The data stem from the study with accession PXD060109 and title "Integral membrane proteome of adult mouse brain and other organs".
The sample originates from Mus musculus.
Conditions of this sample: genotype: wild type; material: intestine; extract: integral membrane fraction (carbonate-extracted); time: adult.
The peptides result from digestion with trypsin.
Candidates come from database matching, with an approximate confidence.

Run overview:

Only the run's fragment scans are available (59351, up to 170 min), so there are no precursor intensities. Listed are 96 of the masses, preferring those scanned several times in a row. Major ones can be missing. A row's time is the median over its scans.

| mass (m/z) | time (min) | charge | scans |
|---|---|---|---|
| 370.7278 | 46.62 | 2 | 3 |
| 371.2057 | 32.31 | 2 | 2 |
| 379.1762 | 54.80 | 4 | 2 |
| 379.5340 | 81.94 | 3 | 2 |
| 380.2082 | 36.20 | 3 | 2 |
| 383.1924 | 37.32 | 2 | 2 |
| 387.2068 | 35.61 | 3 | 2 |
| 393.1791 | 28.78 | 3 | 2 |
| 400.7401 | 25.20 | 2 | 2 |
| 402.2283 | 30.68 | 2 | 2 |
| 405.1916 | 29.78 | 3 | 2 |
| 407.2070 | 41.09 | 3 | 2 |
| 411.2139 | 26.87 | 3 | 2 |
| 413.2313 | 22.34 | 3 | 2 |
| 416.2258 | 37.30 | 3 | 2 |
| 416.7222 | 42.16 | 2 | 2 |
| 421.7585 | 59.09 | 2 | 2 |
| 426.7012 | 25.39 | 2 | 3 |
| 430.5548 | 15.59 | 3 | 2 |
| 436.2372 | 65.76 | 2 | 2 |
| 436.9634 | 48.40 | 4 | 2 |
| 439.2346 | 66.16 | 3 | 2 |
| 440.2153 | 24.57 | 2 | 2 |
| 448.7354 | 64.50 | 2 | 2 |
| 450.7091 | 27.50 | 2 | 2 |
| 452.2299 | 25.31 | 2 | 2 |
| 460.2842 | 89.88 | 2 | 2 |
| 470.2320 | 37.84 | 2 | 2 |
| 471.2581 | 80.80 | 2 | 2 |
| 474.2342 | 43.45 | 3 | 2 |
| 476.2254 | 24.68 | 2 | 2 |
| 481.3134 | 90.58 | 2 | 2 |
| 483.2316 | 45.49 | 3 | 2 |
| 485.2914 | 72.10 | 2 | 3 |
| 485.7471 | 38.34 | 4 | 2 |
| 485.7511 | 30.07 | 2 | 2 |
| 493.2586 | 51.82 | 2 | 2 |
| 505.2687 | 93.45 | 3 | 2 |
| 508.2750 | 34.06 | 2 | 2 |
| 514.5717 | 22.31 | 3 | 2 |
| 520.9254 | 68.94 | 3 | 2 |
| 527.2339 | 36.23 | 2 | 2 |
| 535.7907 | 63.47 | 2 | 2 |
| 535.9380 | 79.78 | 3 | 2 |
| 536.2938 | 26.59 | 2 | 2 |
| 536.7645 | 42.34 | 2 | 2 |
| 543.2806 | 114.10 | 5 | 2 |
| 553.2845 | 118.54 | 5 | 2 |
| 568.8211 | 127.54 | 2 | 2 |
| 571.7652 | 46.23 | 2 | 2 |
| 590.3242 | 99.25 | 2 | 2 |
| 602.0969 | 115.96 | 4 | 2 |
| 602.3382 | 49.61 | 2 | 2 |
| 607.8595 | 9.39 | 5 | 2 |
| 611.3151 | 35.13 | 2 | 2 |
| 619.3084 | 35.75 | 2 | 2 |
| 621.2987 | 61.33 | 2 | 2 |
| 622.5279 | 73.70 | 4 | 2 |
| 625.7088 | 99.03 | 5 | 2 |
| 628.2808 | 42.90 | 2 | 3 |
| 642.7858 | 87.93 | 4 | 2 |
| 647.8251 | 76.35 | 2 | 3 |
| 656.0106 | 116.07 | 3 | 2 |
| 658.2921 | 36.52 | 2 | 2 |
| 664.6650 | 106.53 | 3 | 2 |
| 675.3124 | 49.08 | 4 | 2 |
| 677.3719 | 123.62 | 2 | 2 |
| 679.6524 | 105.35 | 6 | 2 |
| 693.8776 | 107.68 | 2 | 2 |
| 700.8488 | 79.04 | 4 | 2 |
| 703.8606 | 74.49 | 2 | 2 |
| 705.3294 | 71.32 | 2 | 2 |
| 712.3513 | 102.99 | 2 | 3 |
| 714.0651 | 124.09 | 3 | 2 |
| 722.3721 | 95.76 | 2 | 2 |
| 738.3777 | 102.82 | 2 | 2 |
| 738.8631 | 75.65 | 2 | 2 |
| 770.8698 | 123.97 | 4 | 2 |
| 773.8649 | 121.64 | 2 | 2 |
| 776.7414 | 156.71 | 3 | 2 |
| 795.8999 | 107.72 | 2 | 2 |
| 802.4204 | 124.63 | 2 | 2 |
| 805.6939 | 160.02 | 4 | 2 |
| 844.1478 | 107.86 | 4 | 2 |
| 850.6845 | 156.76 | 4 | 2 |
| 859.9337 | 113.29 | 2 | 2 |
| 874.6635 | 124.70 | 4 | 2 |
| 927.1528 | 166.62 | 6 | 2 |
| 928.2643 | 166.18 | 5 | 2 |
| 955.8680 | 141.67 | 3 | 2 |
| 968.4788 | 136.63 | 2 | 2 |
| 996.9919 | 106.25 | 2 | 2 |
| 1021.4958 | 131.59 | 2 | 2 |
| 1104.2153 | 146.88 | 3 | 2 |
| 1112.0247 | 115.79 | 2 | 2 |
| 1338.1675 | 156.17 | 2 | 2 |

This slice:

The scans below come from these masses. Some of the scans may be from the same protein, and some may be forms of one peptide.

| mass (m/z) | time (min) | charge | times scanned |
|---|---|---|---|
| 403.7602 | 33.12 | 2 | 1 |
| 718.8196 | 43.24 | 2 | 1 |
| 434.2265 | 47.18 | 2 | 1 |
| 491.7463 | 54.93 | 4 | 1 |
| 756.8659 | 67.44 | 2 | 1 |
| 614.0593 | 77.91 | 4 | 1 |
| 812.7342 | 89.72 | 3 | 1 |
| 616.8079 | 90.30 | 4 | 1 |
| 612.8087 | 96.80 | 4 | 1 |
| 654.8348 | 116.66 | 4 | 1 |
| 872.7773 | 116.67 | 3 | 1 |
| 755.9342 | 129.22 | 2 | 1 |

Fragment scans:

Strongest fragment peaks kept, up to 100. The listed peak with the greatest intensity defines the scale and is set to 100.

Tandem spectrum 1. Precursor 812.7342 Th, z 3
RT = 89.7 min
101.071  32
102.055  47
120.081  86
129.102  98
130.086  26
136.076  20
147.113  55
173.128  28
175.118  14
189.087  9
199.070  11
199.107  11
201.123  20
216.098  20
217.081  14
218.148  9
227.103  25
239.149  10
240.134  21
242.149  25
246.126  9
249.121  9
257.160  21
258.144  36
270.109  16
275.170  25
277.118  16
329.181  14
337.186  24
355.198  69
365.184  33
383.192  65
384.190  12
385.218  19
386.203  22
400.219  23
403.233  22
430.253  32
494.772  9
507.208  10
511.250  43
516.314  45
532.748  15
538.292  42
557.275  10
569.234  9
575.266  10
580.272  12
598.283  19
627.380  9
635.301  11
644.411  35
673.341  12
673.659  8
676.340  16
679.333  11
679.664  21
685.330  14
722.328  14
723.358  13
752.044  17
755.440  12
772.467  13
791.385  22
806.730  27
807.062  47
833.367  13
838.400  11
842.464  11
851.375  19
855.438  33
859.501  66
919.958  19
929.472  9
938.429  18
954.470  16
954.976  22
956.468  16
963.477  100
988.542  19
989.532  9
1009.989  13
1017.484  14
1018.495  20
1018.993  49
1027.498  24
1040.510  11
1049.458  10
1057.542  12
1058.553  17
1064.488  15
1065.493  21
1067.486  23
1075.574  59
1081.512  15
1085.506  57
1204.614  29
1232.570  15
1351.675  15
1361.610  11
Hits:
1) (-17.03)-QASLQSEKTEFESESQKLQQK (near certain)
Fragment matches:
- imm(Q), 101.071
- imm(E), 102.055
- imm(F), 120.081
- y1-H2O, 129.102
- y1-NH3, 130.086
- y1, 147.113
- SL-CO internal, 173.128
- SE-CO internal, 189.087
- SE-H2O internal, 199.070
- SL internal, 201.123
- QS internal, 216.098
- SE internal, 217.081
- LQ internal, 242.149
- EF-CO internal, 249.121
- y2-H2O, 257.160
- y2-NH3, 258.144
- b3, 270.109
- y2, 275.170
- EF internal, 277.118
- SLQ internal, 329.181
- a4, 355.198
- b4-H2O, 365.184
- b4, 383.192
- y3-H2O, 385.218
- y3-NH3, 386.203
- ASLQ internal, 400.219
- y3, 403.233
- y7 2+, 430.253
- y8 2+, 494.772
- TEFE internal, 507.208
- b5, 511.250
- y4, 516.314
- y9 2+, 538.292
- b6-H2O, 580.272
- b6, 598.283
- y5-NH3, 627.380
- y5, 644.411
- y11 2+, 676.340
- y19 3+, 752.044
- y6-NH3, 755.440
- y6, 772.467
- y13 2+, 791.385
- p-H2O 3+, 806.730
- p-NH3 3+, 807.062
- b8-NH3, 838.400
- y7-NH3, 842.464
- y14 2+, 855.438
- y7, 859.501
- y15 2+, 919.958
- y16-H2O 2+, 954.470
- y16-NH3 2+, 954.976
- b9, 956.468
- y16 2+, 963.477
- y8, 988.542
- b18 2+, 1017.484
- y17-H2O 2+, 1018.495
- y17-NH3 2+, 1018.993
- y17 2+, 1027.498
- y9-NH3, 1058.553
- b10-H2O, 1067.486
- y9, 1075.574
- b19 2+, 1081.512
- b10, 1085.506
- y10, 1204.614
- b11, 1232.570
- y11, 1351.675
- b12, 1361.610

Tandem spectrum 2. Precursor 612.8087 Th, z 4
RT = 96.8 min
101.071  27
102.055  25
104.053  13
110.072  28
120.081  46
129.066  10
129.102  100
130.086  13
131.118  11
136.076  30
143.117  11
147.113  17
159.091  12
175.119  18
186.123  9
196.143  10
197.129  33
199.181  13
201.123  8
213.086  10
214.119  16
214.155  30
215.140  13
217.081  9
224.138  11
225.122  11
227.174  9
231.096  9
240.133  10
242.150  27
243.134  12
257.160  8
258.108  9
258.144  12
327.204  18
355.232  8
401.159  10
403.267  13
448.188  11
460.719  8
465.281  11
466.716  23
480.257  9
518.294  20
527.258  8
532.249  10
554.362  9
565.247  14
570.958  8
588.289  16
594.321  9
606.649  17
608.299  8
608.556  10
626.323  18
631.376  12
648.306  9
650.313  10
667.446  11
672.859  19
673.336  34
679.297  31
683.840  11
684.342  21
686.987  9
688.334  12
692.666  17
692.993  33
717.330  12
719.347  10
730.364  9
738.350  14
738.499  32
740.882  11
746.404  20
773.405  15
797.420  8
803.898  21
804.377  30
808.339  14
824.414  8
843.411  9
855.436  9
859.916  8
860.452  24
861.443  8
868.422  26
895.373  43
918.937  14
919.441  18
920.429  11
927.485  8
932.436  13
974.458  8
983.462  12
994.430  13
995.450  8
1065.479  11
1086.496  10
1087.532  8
Hits:
1) QLLQETEMMKEQVNDLDKQK (near certain)
Fragment matches:
- a1, 101.071
- imm(E), 102.055
- imm(M), 104.053
- y1-H2O, 129.102
- y1-NH3, 130.086
- y1, 147.113
- a2, 214.155
- b2-H2O, 224.138
- b2-NH3, 225.122
- b2, 242.150
- y2-H2O, 257.160
- y2-NH3, 258.144
- b3, 355.232
- y3, 403.267
- b4-H2O, 465.281
- y8 2+, 480.257
- y4, 518.294
- b5-H2O, 594.321
- p-H2O 4+, 608.299
- p-NH3 4+, 608.556
- y5, 631.376
- y11 2+, 672.859
- y6, 746.404
- y13 2+, 803.898
- b7-H2O, 824.414
- y7-NH3, 843.411
- y14-NH3 2+, 859.916
- y7, 860.452
- y14 2+, 868.422
- y15 2+, 918.937
- y15 2+ iso1, 919.441
- y16-H2O 2+, 974.458
- y16 2+, 983.462
- b9-H2O, 1086.496
- b18 2+, 1087.532

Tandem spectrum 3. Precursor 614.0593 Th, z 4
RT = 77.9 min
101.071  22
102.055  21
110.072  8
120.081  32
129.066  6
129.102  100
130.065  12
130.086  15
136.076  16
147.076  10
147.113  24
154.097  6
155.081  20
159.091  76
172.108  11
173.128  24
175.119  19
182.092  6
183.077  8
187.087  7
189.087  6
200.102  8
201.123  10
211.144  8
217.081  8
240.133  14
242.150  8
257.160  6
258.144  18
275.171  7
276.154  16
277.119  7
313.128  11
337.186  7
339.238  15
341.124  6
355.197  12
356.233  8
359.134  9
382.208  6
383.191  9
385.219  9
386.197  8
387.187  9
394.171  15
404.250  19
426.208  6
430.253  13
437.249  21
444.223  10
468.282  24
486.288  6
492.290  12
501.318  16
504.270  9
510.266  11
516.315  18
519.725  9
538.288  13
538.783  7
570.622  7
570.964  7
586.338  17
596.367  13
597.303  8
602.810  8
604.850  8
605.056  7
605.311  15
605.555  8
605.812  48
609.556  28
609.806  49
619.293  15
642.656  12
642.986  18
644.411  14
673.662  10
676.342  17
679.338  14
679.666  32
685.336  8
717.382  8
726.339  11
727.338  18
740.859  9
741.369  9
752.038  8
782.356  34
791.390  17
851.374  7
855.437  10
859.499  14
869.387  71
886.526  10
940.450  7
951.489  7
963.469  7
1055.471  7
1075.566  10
Relative to scan 1, the neutral mass is about 17.03 Da heavier. Shared peaks include that scan's y7 2+, y9, y9 2+, y11 2+, y13 2+, y14 2+, y16 2+ and y19 3+.
Hits:
1) QASLQSEKTEFESESQKLQQK (near certain)
Fragment matches:
- a1, 101.071
- imm(E), 102.055
- imm(F), 120.081
- y1-H2O, 129.102
- y1-NH3, 130.086
- y1, 147.113
- a2, 172.108
- b2-H2O, 182.092
- b2-NH3, 183.077
- b2, 200.102
- y2-H2O, 257.160
- y2-NH3, 258.144
- y2, 275.171
- b4-H2O, 382.208
- b4-NH3, 383.191
- y3-H2O, 385.219
- y3-NH3, 386.197
- y7 2+, 430.253
- b5-H2O, 510.266
- y4, 516.315
- y9 2+, 538.288
- y14 3+, 570.622
- b6-H2O, 597.303
- y10 2+, 602.810
- p-H2O 4+, 609.556
- p-NH3 4+, 609.806
- y16 3+, 642.656
- y16 3+ iso1, 642.986
- y5, 644.411
- y11 2+, 676.342
- y17 3+, 685.336
- b7-H2O, 726.339
- b7-NH3, 727.338
- y12 2+, 740.859
- y19 3+, 752.038
- y13 2+, 791.390
- y14 2+, 855.437
- y7, 859.499
- y16 2+, 963.469
- y9, 1075.566

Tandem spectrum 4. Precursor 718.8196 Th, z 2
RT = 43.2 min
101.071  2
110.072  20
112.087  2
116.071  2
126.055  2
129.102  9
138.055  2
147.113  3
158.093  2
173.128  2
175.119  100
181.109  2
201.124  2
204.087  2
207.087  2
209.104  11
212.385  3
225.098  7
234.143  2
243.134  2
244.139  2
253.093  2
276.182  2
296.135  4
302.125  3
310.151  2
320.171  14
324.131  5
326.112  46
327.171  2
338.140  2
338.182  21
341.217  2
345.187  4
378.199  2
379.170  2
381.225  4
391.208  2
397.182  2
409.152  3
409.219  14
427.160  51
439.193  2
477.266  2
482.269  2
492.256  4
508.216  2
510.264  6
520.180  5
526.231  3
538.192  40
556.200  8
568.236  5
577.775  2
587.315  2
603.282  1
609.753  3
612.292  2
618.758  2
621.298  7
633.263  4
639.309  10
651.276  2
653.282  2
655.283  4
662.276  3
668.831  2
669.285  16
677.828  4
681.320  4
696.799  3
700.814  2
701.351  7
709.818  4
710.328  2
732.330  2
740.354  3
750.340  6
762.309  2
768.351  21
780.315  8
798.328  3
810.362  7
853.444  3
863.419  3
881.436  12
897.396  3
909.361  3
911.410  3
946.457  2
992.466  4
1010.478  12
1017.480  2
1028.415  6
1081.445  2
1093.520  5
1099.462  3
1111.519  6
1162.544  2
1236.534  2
Hits:
1) ISHATEELETC(+47.98)R (very likely)
Fragment matches:
- imm(H), 110.072
- imm(R-NH3), 112.087
- y1-NH3, 158.093
- a2, 173.128
- y1, 175.119
- HA-CO internal, 181.109
- b2, 201.124
- SH-H2O internal, 207.087
- HA internal, 209.104
- SH internal, 225.098
- EL internal, 243.134
- SHA internal, 296.135
- HAT internal, 310.151
- b3-H2O, 320.171
- y2, 326.112
- b3, 338.182
- a4, 381.225
- b4-H2O, 391.208
- SHAT internal, 397.182
- y3-H2O, 409.152
- b4, 409.219
- y3, 427.160
- HATE internal, 439.193
- a5, 482.269
- b5-H2O, 492.256
- b5, 510.264
- y4-H2O, 538.192
- y4, 556.200
- y10-H2O 2+, 609.753
- y10 2+, 618.758
- b6-H2O, 621.298
- b6, 639.309
- y5-H2O, 651.276
- y11 2+, 662.276
- y5, 669.285
- p-H2O 2+, 709.818
- a7, 740.354
- b7-H2O, 750.340
- b7, 768.351
- y6-H2O, 780.315
- y6, 798.328
- a8, 853.444
- b8-H2O, 863.419
- b8, 881.436
- y7-H2O, 909.361
- b9-H2O, 992.466
- b9, 1010.478
- y8, 1028.415
- y9-H2O, 1081.445
- b10-H2O, 1093.520
- y9, 1099.462
- b10, 1111.519

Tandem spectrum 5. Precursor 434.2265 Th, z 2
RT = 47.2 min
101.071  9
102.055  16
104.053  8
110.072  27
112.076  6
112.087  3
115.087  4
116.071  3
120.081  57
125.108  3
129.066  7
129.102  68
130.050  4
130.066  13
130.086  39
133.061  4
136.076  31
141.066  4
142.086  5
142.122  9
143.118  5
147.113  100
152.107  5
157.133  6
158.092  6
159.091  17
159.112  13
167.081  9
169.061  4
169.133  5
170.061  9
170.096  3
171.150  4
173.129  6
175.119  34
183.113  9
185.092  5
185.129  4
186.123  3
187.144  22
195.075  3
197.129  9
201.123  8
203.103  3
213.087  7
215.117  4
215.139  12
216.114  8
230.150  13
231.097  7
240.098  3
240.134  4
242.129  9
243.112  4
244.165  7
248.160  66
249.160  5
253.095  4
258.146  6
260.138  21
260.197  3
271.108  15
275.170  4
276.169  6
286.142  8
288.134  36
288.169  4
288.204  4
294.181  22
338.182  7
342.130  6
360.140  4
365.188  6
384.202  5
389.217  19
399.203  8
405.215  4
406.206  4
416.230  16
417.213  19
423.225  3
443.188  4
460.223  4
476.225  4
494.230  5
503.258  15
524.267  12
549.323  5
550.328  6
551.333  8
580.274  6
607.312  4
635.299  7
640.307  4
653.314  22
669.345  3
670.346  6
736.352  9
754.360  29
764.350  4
Hits:
1) LTETEFK (near certain)
Fragment matches:
- imm(E), 102.055
- imm(F), 120.081
- y1-H2O, 129.102
- y1-NH3, 130.086
- y1, 147.113
- a2, 187.144
- b2-H2O, 197.129
- b2, 215.139
- y2-H2O, 276.169
- y2, 294.181
- ETE-H2O internal, 342.130
- ETE internal, 360.140
- y3-H2O, 405.215
- y3, 423.225
- y4, 524.267
- y5-H2O, 635.299
- y5, 653.314
- y6-H2O, 736.352
- y6, 754.360

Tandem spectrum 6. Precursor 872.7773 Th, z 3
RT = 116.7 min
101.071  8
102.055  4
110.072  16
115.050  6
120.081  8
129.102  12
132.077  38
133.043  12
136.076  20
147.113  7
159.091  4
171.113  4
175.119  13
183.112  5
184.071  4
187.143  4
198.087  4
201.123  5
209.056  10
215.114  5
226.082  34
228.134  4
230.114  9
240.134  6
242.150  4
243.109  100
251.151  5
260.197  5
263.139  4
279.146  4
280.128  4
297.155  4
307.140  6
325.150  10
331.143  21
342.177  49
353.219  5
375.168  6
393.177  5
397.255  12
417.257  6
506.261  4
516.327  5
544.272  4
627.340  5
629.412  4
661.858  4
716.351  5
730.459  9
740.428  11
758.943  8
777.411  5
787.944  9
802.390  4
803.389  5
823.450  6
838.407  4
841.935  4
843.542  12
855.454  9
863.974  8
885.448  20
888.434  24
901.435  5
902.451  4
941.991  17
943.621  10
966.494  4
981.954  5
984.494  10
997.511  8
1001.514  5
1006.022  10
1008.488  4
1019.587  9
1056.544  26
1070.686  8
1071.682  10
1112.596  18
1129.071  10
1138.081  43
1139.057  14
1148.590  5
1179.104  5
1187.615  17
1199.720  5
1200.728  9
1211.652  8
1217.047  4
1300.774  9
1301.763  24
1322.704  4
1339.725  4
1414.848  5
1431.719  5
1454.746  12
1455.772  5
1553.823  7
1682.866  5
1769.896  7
Hits:
1) NQVYTQLSEVDQVKEDLTEHIK (near certain)
Fragment matches:
- imm(Q), 101.071
- imm(E), 102.055
- imm(H), 110.072
- y1-H2O, 129.102
- imm(Y), 136.076
- y1, 147.113
- LS-H2O internal, 183.112
- LS internal, 201.123
- a2, 215.114
- b2-NH3, 226.082
- QV internal, 228.134
- TQ internal, 230.114
- QL internal, 242.150
- b2, 243.109
- HI internal, 251.151
- y2, 260.197
- VY internal, 263.139
- b3-NH3, 325.150
- b3, 342.177
- YTQ-H2O internal, 375.168
- YTQ internal, 393.177
- y3, 397.255
- YTQL internal, 506.261
- y5, 627.340
- y11-NH3 2+, 661.858
- y6, 740.428
- y13 2+, 777.411
- y14 2+, 841.935
- y7, 855.454
- y15 2+, 885.448
- y16 2+, 941.991
- y8-H2O, 966.494
- y8, 984.494
- y17-NH3 2+, 997.511
- y17 2+, 1006.022
- y18 2+, 1056.544
- y9, 1112.596
- y19-H2O 2+, 1129.071
- y19 2+, 1138.081
- y20-NH3 2+, 1179.104
- y20 2+, 1187.615
- y10, 1211.652
- y11-NH3, 1322.704
- y11, 1339.725
- y12, 1454.746
- y13, 1553.823
- y14, 1682.866
- y15, 1769.896

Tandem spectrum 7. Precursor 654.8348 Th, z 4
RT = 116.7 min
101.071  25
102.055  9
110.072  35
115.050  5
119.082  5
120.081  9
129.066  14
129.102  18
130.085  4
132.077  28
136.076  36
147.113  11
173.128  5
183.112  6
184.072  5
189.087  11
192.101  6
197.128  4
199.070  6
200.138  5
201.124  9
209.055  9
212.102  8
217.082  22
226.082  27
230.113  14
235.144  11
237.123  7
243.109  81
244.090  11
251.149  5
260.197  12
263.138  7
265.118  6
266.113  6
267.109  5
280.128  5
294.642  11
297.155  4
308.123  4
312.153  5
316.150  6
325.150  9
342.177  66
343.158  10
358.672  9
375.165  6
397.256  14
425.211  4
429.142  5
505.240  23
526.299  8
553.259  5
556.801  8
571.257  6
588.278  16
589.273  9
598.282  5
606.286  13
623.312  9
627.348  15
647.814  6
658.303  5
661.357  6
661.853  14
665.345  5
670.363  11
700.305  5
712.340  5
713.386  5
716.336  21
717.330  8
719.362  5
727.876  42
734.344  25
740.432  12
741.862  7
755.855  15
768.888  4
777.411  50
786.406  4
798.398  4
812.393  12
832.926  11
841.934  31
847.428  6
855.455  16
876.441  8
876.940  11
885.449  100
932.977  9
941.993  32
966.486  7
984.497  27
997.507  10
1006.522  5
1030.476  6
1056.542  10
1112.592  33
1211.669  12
Same neutral mass as scan 6, in a different charge state and at about the same time. The peaks in common include scan 6's y8, y9, y10, y13 2+, y14 2+, y15 2+, y16 2+ and y18 2+.
Hits:
1) NQVYTQLSEVDQVKEDLTEHIK (near certain)
Fragment matches:
- imm(Q), 101.071
- imm(E), 102.055
- imm(H), 110.072
- y1-H2O, 129.102
- y1-NH3, 130.085
- imm(Y), 136.076
- y1, 147.113
- LS-CO internal, 173.128
- LS-H2O internal, 183.112
- SE-CO internal, 189.087
- SE-H2O internal, 199.070
- LS internal, 201.124
- TQ-H2O internal, 212.102
- SE internal, 217.082
- b2-NH3, 226.082
- TQ internal, 230.113
- VY-CO internal, 235.144
- YT-CO internal, 237.123
- b2, 243.109
- HI internal, 251.149
- y2, 260.197
- VY internal, 263.138
- YT internal, 265.118
- EH internal, 267.109
- SEV internal, 316.150
- b3-NH3, 325.150
- b3, 342.177
- VDQ internal, 343.158
- y3, 397.256
- b4, 505.240
- y4, 526.299
- y9 2+, 556.801
- b5-H2O, 588.278
- b5, 606.286
- y5, 627.348
- y11-H2O 2+, 661.357
- y11-NH3 2+, 661.853
- y11 2+, 670.363
- b6-H2O, 716.336
- y12-NH3 2+, 719.362
- y12 2+, 727.876
- b6, 734.344
- y6, 740.432
- y13 2+, 777.411
- y14-H2O 2+, 832.926
- y14 2+, 841.934
- b7, 847.428
- y7, 855.455
- y15-H2O 2+, 876.441
- y15-NH3 2+, 876.940
- y15 2+, 885.449
- y16-H2O 2+, 932.977
- y16 2+, 941.993
- y8-H2O, 966.486
- y8, 984.497
- y17-NH3 2+, 997.507
- y18 2+, 1056.542
- y9, 1112.592
- y10, 1211.669

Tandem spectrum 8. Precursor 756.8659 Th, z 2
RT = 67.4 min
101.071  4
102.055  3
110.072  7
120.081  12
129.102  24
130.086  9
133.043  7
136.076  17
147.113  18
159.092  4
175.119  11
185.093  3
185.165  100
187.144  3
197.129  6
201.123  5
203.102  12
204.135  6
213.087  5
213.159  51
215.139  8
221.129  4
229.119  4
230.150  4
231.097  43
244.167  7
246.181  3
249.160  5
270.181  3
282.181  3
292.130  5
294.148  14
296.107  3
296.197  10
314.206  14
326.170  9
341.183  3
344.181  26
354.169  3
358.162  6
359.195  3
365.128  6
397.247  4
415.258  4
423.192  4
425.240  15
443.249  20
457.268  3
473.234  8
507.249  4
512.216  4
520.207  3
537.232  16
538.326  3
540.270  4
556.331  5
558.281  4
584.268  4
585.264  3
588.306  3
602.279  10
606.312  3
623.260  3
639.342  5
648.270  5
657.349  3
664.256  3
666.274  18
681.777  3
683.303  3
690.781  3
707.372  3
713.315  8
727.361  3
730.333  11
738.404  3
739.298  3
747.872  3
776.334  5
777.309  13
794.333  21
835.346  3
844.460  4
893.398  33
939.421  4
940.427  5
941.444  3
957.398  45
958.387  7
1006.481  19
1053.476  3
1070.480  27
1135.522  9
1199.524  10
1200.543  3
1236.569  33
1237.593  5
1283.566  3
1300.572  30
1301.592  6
Hits:
1) VITELYQENEM(+15.99)K (near certain)
Fragment matches:
- imm(Q), 101.071
- imm(E), 102.055
- y1-H2O, 129.102
- y1-NH3, 130.086
- imm(Y), 136.076
- y1, 147.113
- a2, 185.165
- IT-CO internal, 187.144
- IT-H2O internal, 197.129
- TE-CO internal, 203.102
- TE-H2O internal, 213.087
- b2, 213.159
- IT internal, 215.139
- y2-CH4SO, 230.150
- TE internal, 231.097
- YQ internal, 292.130
- y2, 294.148
- b3-H2O, 296.197
- b3, 314.206
- ITE-H2O internal, 326.170
- ITE internal, 344.181
- a4, 415.258
- y3, 423.192
- b4-H2O, 425.240
- b4, 443.249
- ITEL internal, 457.268
- y4-CH4SO, 473.234
- y4-NH3, 520.207
- y4, 537.232
- b5-H2O, 538.326
- b5, 556.331
- y5-CH4SO, 602.279
- y5-H2O, 648.270
- y5, 666.274
- y6-CH4SO, 730.333
- y6-NH3, 777.309
- y6, 794.333
- y7-CH4SO, 893.398
- y7, 957.398
- y8-CH4SO, 1006.481
- y8, 1070.480
- y9-CH4SO, 1135.522
- y9, 1199.524
- y10-CH4SO, 1236.569
- y10, 1300.572

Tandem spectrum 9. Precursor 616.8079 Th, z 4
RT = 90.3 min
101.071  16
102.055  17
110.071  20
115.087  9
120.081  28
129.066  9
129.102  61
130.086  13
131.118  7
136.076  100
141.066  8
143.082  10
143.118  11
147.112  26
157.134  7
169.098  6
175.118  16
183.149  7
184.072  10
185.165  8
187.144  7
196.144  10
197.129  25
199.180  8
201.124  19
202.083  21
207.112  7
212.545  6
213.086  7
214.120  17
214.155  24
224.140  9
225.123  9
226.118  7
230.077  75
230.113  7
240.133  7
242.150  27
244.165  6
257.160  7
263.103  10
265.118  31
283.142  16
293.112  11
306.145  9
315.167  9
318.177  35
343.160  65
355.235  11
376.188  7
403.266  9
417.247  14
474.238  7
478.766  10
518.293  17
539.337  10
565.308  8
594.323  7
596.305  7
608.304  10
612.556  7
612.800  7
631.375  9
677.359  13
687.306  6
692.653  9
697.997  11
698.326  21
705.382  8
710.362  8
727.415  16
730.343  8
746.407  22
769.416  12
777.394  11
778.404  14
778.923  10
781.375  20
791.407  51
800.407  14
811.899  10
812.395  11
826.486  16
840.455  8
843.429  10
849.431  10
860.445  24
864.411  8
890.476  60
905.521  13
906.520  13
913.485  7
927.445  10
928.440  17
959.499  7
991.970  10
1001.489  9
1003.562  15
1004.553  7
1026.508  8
Compared with scan 2, this peptide measures about 16.00 Da heavier. Shared peaks include that scan's b2, b3, y1, y3, y4, y5, y6 and y7. Shifted by that mass, divided by the ion's charge: scan 2's y13 2+ to 811.899.
Hits:
1) QLLQETEMM(+15.99)KEQVNDLDKQK (toss-up)
2) QLLQETEM(+15.99)MKEQVNDLDKQK (toss-up)
Fragment matches for the leading candidate:
- a1, 101.071
- imm(E), 102.055
- y1-H2O, 129.102
- y1-NH3, 130.086
- y1, 147.112
- a2, 214.155
- b2-H2O, 224.140
- b2-NH3, 225.123
- b2, 242.150
- y2-H2O, 257.160
- b3, 355.235
- y3, 403.266
- y4, 518.293
- b5-H2O, 594.323
- p-NH3 4+, 612.556
- y5, 631.375
- y6, 746.407
- y13 2+, 811.899
- y13 2+ iso1, 812.395
- y7-NH3, 843.429
- y7, 860.445
Another precursor seems to contribute: NDIVNM(+15.99)LVGNK, 2+, precursor 616.82. Ions: b2 230.077, y3 318.177, b3 343.160, y4 417.247, y7 791.407, y8 890.476, y9 1003.562

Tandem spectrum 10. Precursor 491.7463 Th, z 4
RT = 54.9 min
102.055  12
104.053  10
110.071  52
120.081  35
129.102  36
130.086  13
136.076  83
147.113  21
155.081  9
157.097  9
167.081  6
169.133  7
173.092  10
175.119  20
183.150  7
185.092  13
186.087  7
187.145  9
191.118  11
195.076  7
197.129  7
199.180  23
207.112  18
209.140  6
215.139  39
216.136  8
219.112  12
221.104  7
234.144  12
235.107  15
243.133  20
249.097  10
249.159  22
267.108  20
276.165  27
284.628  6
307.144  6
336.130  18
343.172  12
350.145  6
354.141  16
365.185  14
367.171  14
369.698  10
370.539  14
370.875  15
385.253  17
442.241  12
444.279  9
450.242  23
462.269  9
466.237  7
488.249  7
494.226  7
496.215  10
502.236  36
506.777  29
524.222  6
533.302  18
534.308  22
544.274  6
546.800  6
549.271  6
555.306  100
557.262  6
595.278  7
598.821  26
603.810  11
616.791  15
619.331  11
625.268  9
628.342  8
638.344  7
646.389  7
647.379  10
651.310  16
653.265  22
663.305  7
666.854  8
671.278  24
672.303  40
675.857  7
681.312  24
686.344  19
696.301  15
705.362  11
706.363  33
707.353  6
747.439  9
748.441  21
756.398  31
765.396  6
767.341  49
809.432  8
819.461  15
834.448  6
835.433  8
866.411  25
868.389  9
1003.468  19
Hits:
1) EHSPYGPSPLGRPPSETR (near certain)
Fragment matches:
- a1, 102.055
- imm(H), 110.071
- imm(Y), 136.076
- y1, 175.119
- b2-H2O, 249.097
- b2, 267.108
- y2, 276.165
- b3-H2O, 336.130
- b3, 354.141
- y10 3+, 370.539
- y10 3+ iso1, 370.875
- y9 2+, 506.777
- y10 2+, 555.306
- y11 2+, 598.821
- y12-H2O 2+, 638.344
- b6-H2O, 653.265
- y13-H2O 2+, 666.854
- b6, 671.278
- y13 2+, 675.857
- y6, 686.344
Another precursor seems to contribute: IETQHVAAMEMSK, 3+, precursor 492.24. Ions: y1 147.113, y2 234.144, b2 243.133, y3 365.185, y4 494.226, y5 625.268, y6 696.301, y7 767.341, y8 866.411, y9 1003.468

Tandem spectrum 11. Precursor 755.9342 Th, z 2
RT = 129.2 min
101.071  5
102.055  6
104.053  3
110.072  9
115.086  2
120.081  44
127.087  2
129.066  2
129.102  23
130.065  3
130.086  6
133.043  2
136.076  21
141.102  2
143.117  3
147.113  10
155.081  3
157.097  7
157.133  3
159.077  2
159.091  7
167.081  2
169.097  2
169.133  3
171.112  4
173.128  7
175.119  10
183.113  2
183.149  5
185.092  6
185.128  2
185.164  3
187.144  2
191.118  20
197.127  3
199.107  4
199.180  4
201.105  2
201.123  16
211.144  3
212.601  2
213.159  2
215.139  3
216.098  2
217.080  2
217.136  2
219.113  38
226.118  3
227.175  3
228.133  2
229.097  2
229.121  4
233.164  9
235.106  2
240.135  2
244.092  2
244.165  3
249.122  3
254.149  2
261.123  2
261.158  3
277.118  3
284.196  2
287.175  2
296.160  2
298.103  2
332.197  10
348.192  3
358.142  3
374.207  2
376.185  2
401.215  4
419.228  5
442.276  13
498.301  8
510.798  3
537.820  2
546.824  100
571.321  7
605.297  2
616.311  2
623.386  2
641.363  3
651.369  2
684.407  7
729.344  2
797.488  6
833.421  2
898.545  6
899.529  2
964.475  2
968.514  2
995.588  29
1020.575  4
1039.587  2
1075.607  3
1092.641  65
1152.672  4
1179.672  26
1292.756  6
Hits:
1) AFLSPPTLLEGPLR (near certain)
Fragment matches:
- imm(E), 102.055
- imm(F), 120.081
- GP-CO internal, 127.087
- GP internal, 155.081
- SP-CO internal, 157.097
- SP-H2O internal, 167.081
- PT-CO internal, 171.112
- LS-CO internal, 173.128
- y1, 175.119
- LS-H2O internal, 183.113
- PL-CO internal, 183.149
- SP internal, 185.092
- TL-CO internal, 187.144
- a2, 191.118
- TL-H2O internal, 197.127
- PT internal, 199.107
- LL-CO internal, 199.180
- b2-H2O, 201.105
- LS internal, 201.123
- PL internal, 211.144
- TL internal, 215.139
- b2, 219.113
- LL internal, 227.175
- FL-CO internal, 233.164
- FL internal, 261.158
- PPT internal, 296.160
- b3, 332.197
- FLS internal, 348.192
- b4-H2O, 401.215
- b4, 419.228
- y4, 442.276
- y9 2+, 498.301
- y10-H2O 2+, 537.820
- y10 2+, 546.824
- y5, 571.321
- PPTLLE internal, 651.369
- y6, 684.407
- y7, 797.488
- y9, 995.588
- y10-NH3, 1075.607
- y10, 1092.641
- y11, 1179.672
- y12, 1292.756

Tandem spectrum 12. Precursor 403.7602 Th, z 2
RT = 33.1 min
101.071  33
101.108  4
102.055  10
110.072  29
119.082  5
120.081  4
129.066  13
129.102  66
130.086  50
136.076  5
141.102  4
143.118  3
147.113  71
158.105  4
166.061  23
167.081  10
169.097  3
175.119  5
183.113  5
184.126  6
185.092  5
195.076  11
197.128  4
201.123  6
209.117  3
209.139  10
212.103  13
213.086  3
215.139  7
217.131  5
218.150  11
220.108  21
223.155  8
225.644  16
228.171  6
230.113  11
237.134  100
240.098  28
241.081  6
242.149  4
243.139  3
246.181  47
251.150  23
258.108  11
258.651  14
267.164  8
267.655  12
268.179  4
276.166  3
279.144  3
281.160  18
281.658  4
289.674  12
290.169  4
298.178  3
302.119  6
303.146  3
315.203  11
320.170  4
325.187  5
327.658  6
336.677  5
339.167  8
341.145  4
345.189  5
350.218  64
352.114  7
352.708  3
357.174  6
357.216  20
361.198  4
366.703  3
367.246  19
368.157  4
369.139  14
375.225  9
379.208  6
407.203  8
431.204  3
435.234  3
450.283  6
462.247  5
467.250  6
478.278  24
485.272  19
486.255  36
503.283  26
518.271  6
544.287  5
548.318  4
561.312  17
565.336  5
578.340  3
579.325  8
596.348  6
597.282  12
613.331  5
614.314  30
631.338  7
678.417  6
Hits:
1) KLIYAAK (very likely)
Fragment matches:
- a1, 101.108
- y1-H2O, 129.102
- y1-NH3, 130.086
- imm(Y), 136.076
- y1, 147.113
- y2-NH3, 201.123
- y2, 218.150
- y5-NH3, 548.318
- y5, 565.336
- y6, 678.417

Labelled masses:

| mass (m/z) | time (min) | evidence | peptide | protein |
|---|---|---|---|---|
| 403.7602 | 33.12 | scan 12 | KLIYAAK | Mia2 |
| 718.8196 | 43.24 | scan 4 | ISHATEELETC(+47.98)R | Mia2 |
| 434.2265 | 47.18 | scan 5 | LTETEFK | Mia2 |
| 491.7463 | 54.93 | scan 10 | EHSPYGPSPLGRPPSETR | Mia2 |
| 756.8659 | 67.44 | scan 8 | VITELYQENEM(+15.99)K | Mia2 |
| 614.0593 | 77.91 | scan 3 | QASLQSEKTEFESESQKLQQK | Mia2 |
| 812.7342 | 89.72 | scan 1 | (-17.03)-QASLQSEKTEFESESQKLQQK | Mia2 |
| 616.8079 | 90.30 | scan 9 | QLLQETEMM(+15.99)KEQVNDLDKQK (site uncertain) | Mia2 |
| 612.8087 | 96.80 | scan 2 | QLLQETEMMKEQVNDLDKQK | Mia2 |
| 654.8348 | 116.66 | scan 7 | NQVYTQLSEVDQVKEDLTEHIK | Mia2 |
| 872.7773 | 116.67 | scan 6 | NQVYTQLSEVDQVKEDLTEHIK | Mia2 |
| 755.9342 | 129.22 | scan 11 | AFLSPPTLLEGPLR | Mia2 |

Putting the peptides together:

- Scans 1, 2, 3, 4, 5, 6, 7, 8, 9, 10, 11 and 12: 9 peptides of Melanoma inhibitory activity protein 2 (Mia2, Q91ZV0). These scans cover residues 821-840, 910-916, 929-950, 956-976, 979-990, 1016-1027, 1083-1089 and 1110-1141 of its 1396 residues.